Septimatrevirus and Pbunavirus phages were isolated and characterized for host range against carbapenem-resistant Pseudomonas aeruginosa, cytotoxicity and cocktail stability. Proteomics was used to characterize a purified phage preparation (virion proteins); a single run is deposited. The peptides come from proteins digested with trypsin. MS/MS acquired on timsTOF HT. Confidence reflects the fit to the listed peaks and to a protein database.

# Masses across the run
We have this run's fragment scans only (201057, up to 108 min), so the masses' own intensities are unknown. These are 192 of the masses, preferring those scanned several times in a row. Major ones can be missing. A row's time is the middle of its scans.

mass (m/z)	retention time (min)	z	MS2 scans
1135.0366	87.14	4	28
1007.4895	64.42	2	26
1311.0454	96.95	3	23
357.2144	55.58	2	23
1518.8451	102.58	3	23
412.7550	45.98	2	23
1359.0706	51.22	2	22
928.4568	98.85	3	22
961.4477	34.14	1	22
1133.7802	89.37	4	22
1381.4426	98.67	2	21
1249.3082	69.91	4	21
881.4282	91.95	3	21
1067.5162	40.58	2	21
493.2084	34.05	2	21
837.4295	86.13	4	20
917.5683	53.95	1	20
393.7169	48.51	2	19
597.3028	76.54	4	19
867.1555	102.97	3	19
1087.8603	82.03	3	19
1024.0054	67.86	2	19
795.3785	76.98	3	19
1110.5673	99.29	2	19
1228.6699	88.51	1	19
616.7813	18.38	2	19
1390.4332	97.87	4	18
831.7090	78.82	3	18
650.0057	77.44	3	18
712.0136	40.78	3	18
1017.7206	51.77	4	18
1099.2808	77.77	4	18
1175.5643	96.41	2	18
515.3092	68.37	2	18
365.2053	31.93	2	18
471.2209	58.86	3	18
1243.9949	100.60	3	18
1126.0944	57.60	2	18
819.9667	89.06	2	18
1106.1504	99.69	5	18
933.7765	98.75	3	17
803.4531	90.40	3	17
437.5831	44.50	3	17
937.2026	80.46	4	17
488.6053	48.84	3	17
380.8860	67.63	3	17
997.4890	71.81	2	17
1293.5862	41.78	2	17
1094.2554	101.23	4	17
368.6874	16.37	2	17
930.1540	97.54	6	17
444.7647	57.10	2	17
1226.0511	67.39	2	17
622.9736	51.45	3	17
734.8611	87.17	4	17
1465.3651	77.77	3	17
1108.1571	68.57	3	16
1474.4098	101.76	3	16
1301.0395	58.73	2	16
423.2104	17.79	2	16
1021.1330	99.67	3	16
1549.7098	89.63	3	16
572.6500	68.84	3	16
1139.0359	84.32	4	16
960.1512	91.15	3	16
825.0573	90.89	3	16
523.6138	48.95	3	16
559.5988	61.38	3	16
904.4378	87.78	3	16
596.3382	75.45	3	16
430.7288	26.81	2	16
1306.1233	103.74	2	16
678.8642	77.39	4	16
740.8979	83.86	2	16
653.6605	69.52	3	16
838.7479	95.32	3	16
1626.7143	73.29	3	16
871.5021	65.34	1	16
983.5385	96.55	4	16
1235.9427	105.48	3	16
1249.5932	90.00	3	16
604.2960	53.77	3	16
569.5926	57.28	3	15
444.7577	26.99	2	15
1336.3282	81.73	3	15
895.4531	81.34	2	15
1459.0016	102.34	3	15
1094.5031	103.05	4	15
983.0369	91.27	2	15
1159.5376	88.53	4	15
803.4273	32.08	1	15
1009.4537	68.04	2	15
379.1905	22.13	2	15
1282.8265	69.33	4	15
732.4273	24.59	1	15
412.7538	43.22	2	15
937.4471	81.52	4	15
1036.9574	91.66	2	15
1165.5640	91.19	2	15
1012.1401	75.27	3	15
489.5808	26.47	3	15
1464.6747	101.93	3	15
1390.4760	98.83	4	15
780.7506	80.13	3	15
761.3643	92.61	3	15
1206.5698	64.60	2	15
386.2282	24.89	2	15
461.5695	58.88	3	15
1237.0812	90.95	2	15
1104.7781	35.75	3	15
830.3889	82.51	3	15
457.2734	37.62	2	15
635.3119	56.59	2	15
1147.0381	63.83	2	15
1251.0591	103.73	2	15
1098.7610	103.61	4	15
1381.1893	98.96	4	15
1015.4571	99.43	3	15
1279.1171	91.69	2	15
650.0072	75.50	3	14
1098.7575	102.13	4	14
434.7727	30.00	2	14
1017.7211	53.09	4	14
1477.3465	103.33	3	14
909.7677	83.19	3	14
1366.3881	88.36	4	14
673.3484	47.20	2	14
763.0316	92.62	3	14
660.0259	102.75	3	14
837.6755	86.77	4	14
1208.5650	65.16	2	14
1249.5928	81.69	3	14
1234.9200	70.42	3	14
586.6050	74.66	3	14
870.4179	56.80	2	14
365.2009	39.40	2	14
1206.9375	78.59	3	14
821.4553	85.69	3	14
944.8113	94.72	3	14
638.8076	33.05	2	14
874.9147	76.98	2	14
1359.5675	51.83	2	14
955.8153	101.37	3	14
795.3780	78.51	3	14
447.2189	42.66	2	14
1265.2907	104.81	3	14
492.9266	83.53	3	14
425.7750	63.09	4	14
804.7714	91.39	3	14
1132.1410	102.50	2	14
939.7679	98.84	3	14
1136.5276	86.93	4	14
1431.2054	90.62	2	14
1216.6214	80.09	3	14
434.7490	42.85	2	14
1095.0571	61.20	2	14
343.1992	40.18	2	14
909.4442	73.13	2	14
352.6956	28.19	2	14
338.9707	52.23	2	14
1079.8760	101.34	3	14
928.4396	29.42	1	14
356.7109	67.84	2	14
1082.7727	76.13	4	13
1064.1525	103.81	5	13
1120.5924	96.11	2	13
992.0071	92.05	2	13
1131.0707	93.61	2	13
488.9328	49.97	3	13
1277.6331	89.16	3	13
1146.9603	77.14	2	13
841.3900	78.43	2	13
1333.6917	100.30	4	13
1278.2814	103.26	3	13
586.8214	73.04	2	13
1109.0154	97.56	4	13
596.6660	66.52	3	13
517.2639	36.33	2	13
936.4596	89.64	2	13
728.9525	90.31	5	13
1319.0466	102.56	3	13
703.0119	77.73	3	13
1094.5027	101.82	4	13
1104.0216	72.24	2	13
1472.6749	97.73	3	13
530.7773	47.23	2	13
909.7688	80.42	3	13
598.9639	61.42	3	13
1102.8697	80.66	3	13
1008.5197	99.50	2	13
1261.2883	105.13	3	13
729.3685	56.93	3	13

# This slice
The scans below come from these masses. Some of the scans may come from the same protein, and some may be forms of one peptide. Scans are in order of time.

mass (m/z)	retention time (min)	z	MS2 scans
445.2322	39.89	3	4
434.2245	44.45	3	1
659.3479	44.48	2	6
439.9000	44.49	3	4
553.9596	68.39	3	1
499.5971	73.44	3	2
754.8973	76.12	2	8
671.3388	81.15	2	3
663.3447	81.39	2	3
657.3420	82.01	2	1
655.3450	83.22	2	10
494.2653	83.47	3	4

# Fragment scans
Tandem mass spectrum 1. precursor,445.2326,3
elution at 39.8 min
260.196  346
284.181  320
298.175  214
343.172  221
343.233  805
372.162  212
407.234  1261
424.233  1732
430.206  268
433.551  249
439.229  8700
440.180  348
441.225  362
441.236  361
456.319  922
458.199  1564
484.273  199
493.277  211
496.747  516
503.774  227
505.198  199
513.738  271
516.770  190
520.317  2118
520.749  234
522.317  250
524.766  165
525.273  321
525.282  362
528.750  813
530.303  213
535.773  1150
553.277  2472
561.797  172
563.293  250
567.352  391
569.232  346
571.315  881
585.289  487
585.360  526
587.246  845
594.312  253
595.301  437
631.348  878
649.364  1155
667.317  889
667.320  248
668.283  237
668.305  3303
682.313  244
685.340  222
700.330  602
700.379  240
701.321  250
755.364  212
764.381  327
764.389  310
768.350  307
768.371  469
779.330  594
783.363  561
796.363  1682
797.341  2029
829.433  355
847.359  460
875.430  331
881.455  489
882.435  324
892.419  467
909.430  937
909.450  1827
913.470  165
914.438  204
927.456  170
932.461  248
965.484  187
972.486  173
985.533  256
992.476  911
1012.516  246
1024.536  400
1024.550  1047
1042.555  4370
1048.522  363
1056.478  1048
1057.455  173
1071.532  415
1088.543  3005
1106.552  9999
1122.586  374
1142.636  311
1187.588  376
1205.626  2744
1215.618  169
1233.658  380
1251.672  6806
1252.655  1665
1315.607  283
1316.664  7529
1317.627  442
Interpreted peaks:
mz,ion
260.196,y2 +IK
407.234,y3 +M(ox)
520.317,y4 +L
649.364,y5 +E
764.389,y6 +D
525.273,y8^2+ +RE
1106.552,y9 +G
1205.626,y10 +V
343.172,b6^2+
927.456,b8 +EL
1187.588,b10 +M(ox)I
456.319,y4-CH4SO
585.360,y5-CH4SO
631.348,y5-H2O
829.433,y7-CH4SO
875.430,y7-H2O
985.533,y8-CH4SO
1042.555,y9-CH4SO
1088.543,y9-H2O
594.312,y10-H2O^2+
424.233,b4-NH3
553.277,b5-NH3
667.317,b6-H2O
668.305,b6-NH3
796.363,b7-H2O
797.341,b7-NH3
909.450,b8-H2O
1056.478,b9-H2O
1057.455,b9-NH3
528.750,b9-H2O^2+
585.289,b10-H2O^2+
439.229,prec-H2O^3+
458.199,int. GRED
505.198,int. DELM(ox)
Matches:
- QVGREDELM(ox)IK (very strong)
From: Phage protein (A0A6M4B7D8, Pseudomonas phage Epa15)

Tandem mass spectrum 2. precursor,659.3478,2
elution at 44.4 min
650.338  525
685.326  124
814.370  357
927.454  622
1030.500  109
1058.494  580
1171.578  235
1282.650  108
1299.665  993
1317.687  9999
Interpreted peaks:
mz,ion
685.326,b6
814.370,b7 +E
927.454,b8 +L
1058.494,b9 +M
1171.578,b10 +I
1030.500,a9
650.338,prec-H2O^2+
1317.687,prec
Matches:
- QVGREDELMIK (very strong)
From: Phage protein (A0A6M4B7D8, Pseudomonas phage Epa15)

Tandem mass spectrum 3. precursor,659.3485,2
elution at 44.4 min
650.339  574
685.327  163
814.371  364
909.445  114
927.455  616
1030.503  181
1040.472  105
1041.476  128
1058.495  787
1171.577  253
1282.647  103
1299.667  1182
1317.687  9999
Same precursor as scan 2 and at about the same time. The peaks in common include that scan's b6, b7, b8, b9 and b10.
Interpreted peaks:
mz,ion
685.327,b6
814.371,b7 +E
927.455,b8 +L
1058.495,b9 +M
1171.577,b10 +I
909.445,b8-H2O
1041.476,b9-NH3
1030.503,a9
650.339,prec-H2O^2+
1317.687,prec
Matches:
- QVGREDELMIK (very strong)
From: Phage protein (A0A6M4B7D8, Pseudomonas phage Epa15)

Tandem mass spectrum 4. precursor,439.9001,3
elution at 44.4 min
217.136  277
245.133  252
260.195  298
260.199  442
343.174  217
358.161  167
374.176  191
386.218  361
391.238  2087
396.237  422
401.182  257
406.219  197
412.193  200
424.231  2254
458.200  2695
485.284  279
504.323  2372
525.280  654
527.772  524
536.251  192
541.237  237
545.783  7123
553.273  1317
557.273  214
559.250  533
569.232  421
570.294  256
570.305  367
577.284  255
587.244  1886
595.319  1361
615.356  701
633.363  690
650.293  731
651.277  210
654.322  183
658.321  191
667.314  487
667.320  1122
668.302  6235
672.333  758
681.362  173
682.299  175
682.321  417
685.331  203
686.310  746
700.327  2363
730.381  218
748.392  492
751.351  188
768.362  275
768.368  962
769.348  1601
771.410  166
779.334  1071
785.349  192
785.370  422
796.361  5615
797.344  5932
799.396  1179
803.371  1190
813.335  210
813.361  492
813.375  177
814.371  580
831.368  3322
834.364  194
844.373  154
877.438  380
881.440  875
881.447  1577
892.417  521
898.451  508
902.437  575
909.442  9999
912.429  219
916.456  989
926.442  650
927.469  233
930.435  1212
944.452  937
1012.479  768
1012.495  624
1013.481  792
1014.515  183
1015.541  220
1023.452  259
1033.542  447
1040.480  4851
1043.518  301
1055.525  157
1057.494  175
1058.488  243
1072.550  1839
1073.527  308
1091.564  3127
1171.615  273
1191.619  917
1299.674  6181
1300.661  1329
The same neutral mass as scan 2, in a different charge state and at about the same time. The peaks in common include scan 2's b6, b7, b8 and b9.
Interpreted peaks:
mz,ion
260.195,y2 +IK
391.238,y3 +M
504.323,y4 +L
633.363,y5 +E
748.392,y6 +D
877.438,y7 +E
1033.542,y8 +R
545.783,y9^2+ +G
595.319,y10^2+ +V
570.294,b5
685.331,b6 +D
814.371,b7 +E
927.469,b8 +L
1058.488,b9 +M
615.356,y5-H2O
730.381,y6-H2O
1015.541,y8-H2O
1072.550,y9-H2O
1073.527,y9-NH3
1171.615,y10-H2O
424.231,b4-NH3
553.273,b5-NH3
667.314,b6-H2O
668.302,b6-NH3
796.361,b7-H2O
797.344,b7-NH3
909.442,b8-H2O
1040.480,b9-H2O
577.284,b10-H2O^2+
217.136,int. LM-CO
245.133,int. LM
343.174,int. GRE
358.161,int. DEL
374.176,int. ELM
401.182,int. RED
458.200,int. GRED
Matches:
- QVGREDELMIK (very strong)
From: Phage protein (A0A6M4B7D8, Pseudomonas phage Epa15)

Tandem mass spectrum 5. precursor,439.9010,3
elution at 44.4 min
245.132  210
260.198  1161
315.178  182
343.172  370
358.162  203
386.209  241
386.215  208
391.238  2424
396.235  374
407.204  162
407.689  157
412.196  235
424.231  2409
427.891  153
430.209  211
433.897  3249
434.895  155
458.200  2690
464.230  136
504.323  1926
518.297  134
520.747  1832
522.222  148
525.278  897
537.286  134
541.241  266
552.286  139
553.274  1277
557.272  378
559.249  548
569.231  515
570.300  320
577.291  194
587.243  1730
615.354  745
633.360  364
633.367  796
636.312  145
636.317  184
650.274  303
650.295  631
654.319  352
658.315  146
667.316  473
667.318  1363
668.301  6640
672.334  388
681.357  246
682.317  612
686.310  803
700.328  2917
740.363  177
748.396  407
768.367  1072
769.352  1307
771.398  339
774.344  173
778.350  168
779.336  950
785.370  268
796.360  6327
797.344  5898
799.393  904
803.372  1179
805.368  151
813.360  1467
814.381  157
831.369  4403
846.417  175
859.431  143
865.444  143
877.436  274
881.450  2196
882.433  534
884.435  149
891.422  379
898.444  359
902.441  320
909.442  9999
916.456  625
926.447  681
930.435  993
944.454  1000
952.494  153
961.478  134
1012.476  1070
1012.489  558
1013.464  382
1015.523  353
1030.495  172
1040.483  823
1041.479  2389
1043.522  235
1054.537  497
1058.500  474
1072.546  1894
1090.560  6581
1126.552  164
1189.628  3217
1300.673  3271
Same precursor as scan 4 and at about the same time. The peaks in common include that scan's b5, b9, y2, y3, y4, y5, y6 and y7.
Interpreted peaks:
mz,ion
260.198,y2 +IK
391.238,y3 +M
504.323,y4 +L
633.367,y5 +E
748.396,y6 +D
877.436,y7 +E
1090.560,y9 +GR
1189.628,y10 +V
570.300,b5
343.172,b6^2+ +D
407.689,b7^2+ +E
464.230,b8^2+ +L
1058.500,b9 +M
615.354,y5-H2O
859.431,y7-H2O
1015.523,y8-H2O
1072.546,y9-H2O
424.231,b4-NH3
552.286,b5-H2O
553.274,b5-NH3
667.316,b6-H2O
668.301,b6-NH3
796.360,b7-H2O
797.344,b7-NH3
909.442,b8-H2O
1040.483,b9-H2O
1041.479,b9-NH3
520.747,b9-H2O^2+
577.291,b10-H2O^2+
1030.495,a9
433.897,prec-H2O^3+
245.132,int. LM
358.162,int. DEL
458.200,int. GRED
Matches:
- QVGREDELMIK (very strong)
From: Phage protein (A0A6M4B7D8, Pseudomonas phage Epa15)

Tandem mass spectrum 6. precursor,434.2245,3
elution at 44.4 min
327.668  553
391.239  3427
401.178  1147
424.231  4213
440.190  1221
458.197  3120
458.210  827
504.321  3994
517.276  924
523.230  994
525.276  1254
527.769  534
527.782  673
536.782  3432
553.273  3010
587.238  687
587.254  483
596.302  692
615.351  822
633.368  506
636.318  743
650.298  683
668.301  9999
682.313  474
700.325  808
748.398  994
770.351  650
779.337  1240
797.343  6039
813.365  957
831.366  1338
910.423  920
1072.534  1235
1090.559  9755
Compared with scan 4, the neutral mass is about 17.03 Da lighter. The peaks in common include that scan's y3, y4, y5 and y6. Moved by the same mass: that scan's b5 to 553.273, b6 to 668.301, b7 to 797.343, b8 to 910.423.
Interpreted peaks:
mz,ion
391.239,y3 +MIK
504.321,y4 +L
633.368,y5 +E
748.398,y6 +D
517.276,y8^2+ +RE
1090.559,y9 +G
424.231,b4
553.273,b5 +E
668.301,b6 +D
797.343,b7 +E
910.423,b8 +L
615.351,y5-H2O
1072.534,y9-H2O
536.782,y9-H2O^2+
650.298,b6-H2O
779.337,b7-H2O
525.276,a5
401.178,int. RED
458.197,int. GRED
Matches:
- (pyro)-QVGREDELMIK (very strong)
From: Phage protein (A0A6M4B7D8, Pseudomonas phage Epa15)

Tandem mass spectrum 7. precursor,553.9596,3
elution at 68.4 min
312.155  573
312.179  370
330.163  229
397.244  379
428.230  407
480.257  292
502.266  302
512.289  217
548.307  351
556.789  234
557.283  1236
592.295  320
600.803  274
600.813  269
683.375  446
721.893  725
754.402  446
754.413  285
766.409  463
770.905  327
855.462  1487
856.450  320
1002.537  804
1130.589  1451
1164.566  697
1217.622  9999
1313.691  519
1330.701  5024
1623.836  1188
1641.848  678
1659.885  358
Interpreted peaks:
mz,ion
312.179,y2 +HR
683.375,y4 +WK(cam)
754.413,y5 +A
855.462,y6 +T
428.230,y6^2+
1002.537,y7 +F
1130.589,y8 +Q
1217.622,y9 +S
1330.701,y10 +L
330.163,b3 +ESL
556.789,y8-H2O^2+
557.283,y8-NH3^2+
600.803,y9-NH3^2+
1313.691,y10-NH3
312.155,b3-H2O
Matches:
- ESLLSQFTAWK(cam)HR (moderate)
From: Phage protein (A0A6M4B7D8, Pseudomonas phage Epa15), if the peptide is right

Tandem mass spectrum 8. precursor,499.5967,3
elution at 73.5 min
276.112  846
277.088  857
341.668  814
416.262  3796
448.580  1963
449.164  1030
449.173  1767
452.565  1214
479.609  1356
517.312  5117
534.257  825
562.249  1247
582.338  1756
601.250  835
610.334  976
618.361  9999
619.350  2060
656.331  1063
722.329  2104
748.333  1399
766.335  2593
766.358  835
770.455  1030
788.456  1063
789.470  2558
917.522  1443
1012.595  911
Interpreted peaks:
mz,ion
416.262,y3 +QLR
517.312,y4 +T
618.361,y5 +T
788.456,y7 +GL
449.173,b4
562.249,b5 +I
766.335,b7 +FG
770.455,y7-H2O
917.522,y8-H2O
748.333,b7-H2O
534.257,a5
Matches:
- ATM(ox)EIFGLTTQLR (very strong)
From: Phage protein (A0A6M4B7D8, Pseudomonas phage Epa15)

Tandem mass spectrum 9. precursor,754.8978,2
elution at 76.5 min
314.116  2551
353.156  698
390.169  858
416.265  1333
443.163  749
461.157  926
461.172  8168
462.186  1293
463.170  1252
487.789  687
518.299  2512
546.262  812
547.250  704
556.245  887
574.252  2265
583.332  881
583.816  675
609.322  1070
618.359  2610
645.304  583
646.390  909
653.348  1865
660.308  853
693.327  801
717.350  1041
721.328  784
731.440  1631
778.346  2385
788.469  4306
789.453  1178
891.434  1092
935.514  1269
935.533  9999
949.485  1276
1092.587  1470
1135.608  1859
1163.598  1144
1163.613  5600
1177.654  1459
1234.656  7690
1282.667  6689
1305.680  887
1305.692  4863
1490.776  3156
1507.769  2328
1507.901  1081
Relative to scan 8, the neutral mass is about 12.01 Da heavier. The peaks in common include that scan's y3, y5 and y7. Shifted by that mass: scan 8's b5 to 574.252, b7 to 778.346.
Interpreted peaks:
mz,ion
416.265,y3 +QLR
618.359,y5 +TT
731.440,y6 +L
788.469,y7 +G
935.533,y8 +F
1177.654,y10 +EI
461.172,b4
574.252,b5 +I
721.328,b6 +F
778.346,b7 +G
891.434,b8 +L
314.116,b3-H2O
443.163,b4-H2O
556.245,b5-H2O
546.262,a5
693.327,a6
Matches:
- (fo)-ATMEIFGLTTQLR (weak)
- AT(fo)MEIFGLTTQLR (very weak)
From: Phage protein (A0A6M4B7D8, Pseudomonas phage Epa15), if the peptide is right

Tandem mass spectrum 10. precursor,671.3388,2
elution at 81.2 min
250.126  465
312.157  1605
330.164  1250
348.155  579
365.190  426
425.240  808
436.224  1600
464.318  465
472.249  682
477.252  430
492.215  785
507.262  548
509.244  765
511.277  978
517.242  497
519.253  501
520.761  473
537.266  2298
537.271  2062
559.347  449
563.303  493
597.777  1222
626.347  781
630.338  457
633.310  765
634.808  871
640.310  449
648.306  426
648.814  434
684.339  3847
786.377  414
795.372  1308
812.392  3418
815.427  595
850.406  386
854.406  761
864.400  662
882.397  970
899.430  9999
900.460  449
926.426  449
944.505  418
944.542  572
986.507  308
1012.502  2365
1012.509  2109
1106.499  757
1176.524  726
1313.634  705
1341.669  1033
Interpreted peaks:
mz,ion
436.224,y3 +AW(diox)K
537.266,y4 +T
684.339,y5 +F
812.392,y6 +Q
899.430,y7 +S
1012.509,y8 +L
563.303,y9^2+ +L
330.164,b3 +ESL
348.155,y2-NH3
519.253,y4-H2O
795.372,y6-NH3
882.397,y7-NH3
312.157,b3-H2O
425.240,b4-H2O
1341.669,prec
Matches:
- ESLLSQFTAW(diox)K (strong)
From: Phage protein (A0A6M4B7D8, Pseudomonas phage Epa15)

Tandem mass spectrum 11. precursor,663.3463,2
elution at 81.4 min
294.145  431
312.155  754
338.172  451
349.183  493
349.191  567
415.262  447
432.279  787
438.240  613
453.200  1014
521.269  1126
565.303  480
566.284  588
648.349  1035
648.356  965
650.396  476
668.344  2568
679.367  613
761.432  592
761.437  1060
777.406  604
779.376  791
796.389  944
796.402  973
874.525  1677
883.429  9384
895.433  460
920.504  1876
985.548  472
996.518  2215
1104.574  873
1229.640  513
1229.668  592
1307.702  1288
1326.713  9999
Compared with scan 10, the neutral mass is about 15.98 Da lighter. Shifted by that mass: that scan's y4 to 521.269, y5 to 668.344, y6 to 796.402, y7 to 883.429, y8 to 996.518.
Interpreted peaks:
mz,ion
349.191,y2 +W(ox)K
521.269,y4 +TA
668.344,y5 +F
796.402,y6 +Q
883.429,y7 +S
996.518,y8 +L
779.376,y6-NH3
312.155,b3-H2O
Matches:
- ESLLSQFTAW(ox)K (moderate)
From: Phage protein (A0A6M4B7D8, Pseudomonas phage Epa15), if the peptide is right

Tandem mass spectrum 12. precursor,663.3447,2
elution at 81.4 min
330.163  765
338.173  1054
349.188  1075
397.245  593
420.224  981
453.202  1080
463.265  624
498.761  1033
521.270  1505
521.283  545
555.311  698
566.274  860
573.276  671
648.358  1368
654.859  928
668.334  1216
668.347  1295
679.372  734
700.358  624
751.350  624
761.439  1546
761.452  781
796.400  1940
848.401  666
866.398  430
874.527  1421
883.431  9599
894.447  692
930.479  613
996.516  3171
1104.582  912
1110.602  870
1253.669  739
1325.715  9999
Compared with scan 10, this peptide measures about 15.99 Da lighter. Shared peaks include scan 10's b3. Shifted by that mass, divided by the ion's charge: scan 10's y4 to 521.270, y6 to 796.400, y7 to 883.431, y8 to 996.516, y9^2+ to 555.311.
Interpreted peaks:
mz,ion
349.188,y2 +W(ox)K
420.224,y3 +A
521.270,y4 +T
668.334,y5 +F
796.400,y6 +Q
883.431,y7 +S
996.516,y8 +L
498.761,y8^2+
555.311,y9^2+ +L
330.163,b3 +ESL
866.398,y7-NH3
Matches:
- ESLLSQFTAW(ox)K (moderate)
From: Phage protein (A0A6M4B7D8, Pseudomonas phage Epa15), if the peptide is right

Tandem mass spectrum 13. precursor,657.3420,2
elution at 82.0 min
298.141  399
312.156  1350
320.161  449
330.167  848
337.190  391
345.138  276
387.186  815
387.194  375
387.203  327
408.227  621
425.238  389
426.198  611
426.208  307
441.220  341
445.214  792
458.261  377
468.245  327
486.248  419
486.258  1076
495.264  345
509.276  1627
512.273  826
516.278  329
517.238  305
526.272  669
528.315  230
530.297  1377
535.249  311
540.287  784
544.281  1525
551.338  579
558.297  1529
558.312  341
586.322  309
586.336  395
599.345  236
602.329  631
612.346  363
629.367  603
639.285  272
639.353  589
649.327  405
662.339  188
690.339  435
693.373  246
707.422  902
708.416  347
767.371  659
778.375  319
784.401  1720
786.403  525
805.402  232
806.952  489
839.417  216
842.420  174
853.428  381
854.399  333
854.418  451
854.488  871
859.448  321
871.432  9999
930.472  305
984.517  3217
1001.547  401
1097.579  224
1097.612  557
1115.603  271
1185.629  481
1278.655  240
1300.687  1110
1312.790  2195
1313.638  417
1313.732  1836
Relative to scan 10, this peptide measures about 27.99 Da lighter. The peaks in common include scan 10's b3. Shifted by that mass: that scan's y3 to 408.227, y4 to 509.276, y6 to 784.401, y7 to 871.432, y8 to 984.517.
Interpreted peaks:
mz,ion
337.190,y2 +W(kyn)K
408.227,y3 +A
509.276,y4 +T
784.401,y6 +QF
871.432,y7 +S
984.517,y8 +L
1097.612,y9 +L
330.167,b3 +ESL
805.402,b7
320.161,y2-NH3
767.371,y6-NH3
853.428,y7-H2O
854.399,y7-NH3
540.287,y9-H2O^2+
312.156,b3-H2O
425.238,b4-H2O
512.273,b5-H2O
Matches:
- ESLLSQFTAW(kyn)K (strong)
From: Phage protein (A0A6M4B7D8, Pseudomonas phage Epa15)

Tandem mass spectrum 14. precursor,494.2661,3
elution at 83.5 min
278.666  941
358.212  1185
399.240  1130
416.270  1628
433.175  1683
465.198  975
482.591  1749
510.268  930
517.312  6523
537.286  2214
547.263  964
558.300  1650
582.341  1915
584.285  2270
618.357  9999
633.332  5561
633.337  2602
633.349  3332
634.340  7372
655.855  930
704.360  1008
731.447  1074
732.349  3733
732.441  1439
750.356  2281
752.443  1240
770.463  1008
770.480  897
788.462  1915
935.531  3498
Relative to scan 8, the neutral mass is about 15.99 Da lighter. Recurring here: that scan's y4, y5 and y7. Moved by the same mass: scan 8's b4 to 433.175, b7 to 750.356.
Interpreted peaks:
mz,ion
517.312,y4
618.357,y5 +T
731.447,y6 +L
788.462,y7 +G
935.531,y8 +F
433.175,b4
750.356,b7 +IFG
Matches:
- ATMEIFGLTTQLR (very strong)
From: Phage protein (A0A6M4B7D8, Pseudomonas phage Epa15)

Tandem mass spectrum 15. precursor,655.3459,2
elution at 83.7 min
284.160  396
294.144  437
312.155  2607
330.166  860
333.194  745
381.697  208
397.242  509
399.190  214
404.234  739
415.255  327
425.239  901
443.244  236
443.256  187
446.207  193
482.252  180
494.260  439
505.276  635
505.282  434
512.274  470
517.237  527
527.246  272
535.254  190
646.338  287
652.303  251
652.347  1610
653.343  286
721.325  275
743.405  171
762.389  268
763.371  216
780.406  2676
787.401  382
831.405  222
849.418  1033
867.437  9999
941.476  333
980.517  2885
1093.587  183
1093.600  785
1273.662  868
Compared with scan 13, the neutral mass is about 3.99 Da lighter. Recurring here: that scan's b3. Shifted by that mass: scan 13's y2 to 333.194, y3 to 404.234, y4 to 505.276, y6 to 780.406, y7 to 867.437.
Interpreted peaks:
mz,ion
333.194,y2 +WK
404.234,y3 +A
505.276,y4 +T
652.347,y5 +F
780.406,y6 +Q
867.437,y7 +S
980.517,y8 +L
1093.600,y9 +L
330.166,b3 +ESL
443.256,b4 +L
762.389,y6-H2O
763.371,y6-NH3
381.697,y6-H2O^2+
849.418,y7-H2O
482.252,y8-NH3^2+
312.155,b3-H2O
425.239,b4-H2O
512.274,b5-H2O
787.401,b7-H2O
415.255,a4
646.338,prec-H2O^2+
Matches:
- ESLLSQFTAWK (very strong)
From: Phage protein (A0A6M4B7D8, Pseudomonas phage Epa15)

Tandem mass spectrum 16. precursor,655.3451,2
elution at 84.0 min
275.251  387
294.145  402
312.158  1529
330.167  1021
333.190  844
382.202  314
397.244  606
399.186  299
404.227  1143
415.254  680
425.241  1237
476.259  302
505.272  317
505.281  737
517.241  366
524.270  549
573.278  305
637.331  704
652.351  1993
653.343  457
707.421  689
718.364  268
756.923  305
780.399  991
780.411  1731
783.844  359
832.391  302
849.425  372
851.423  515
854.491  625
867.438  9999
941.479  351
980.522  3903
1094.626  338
The same precursor as scan 15 and at about the same time. Recurring here: that scan's b3, y2, y3, y4, y5, y6, y7 and y8.
Interpreted peaks:
mz,ion
333.190,y2 +WK
404.227,y3 +A
505.281,y4 +T
652.351,y5 +F
780.399,y6 +Q
867.438,y7 +S
980.522,y8 +L
330.167,b3 +ESL
849.425,y7-H2O
312.158,b3-H2O
425.241,b4-H2O
Matches:
- ESLLSQFTAWK (very strong)
From: Phage protein (A0A6M4B7D8, Pseudomonas phage Epa15)

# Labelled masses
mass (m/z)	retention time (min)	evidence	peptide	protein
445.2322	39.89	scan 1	QVGREDELM(ox)IK	Phage protein (A0A6M4B7D8)
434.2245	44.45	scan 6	(pyro)-QVGREDELMIK	Phage protein (A0A6M4B7D8)
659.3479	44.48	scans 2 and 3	QVGREDELMIK	Phage protein (A0A6M4B7D8)
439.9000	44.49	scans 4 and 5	QVGREDELMIK	Phage protein (A0A6M4B7D8)
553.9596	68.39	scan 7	ESLLSQFTAWK(cam)HR (uncertain)	Phage protein (A0A6M4B7D8), if the peptide is right
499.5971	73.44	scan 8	ATM(ox)EIFGLTTQLR	Phage protein (A0A6M4B7D8)
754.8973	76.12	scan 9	(fo)-ATMEIFGLTTQLR (uncertain)	Phage protein (A0A6M4B7D8), if the peptide is right
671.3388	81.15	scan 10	ESLLSQFTAW(diox)K	Phage protein (A0A6M4B7D8)
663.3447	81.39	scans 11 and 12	ESLLSQFTAW(ox)K (uncertain)	Phage protein (A0A6M4B7D8), if the peptide is right
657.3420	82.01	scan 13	ESLLSQFTAW(kyn)K	Phage protein (A0A6M4B7D8)
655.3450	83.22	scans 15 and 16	ESLLSQFTAWK	Phage protein (A0A6M4B7D8)
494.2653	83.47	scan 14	ATMEIFGLTTQLR	Phage protein (A0A6M4B7D8)

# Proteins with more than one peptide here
- Scans 1, 2, 3, 4, 5, 6, 8, 10, 13, 14, 15 and 16: 3 peptides of Phage protein (A0A6M4B7D8, Pseudomonas phage Epa15). These scans cover residues 40-63 and 68-78 of its 287 residues. Scans 7, 9, 11 and 12 may belong here too.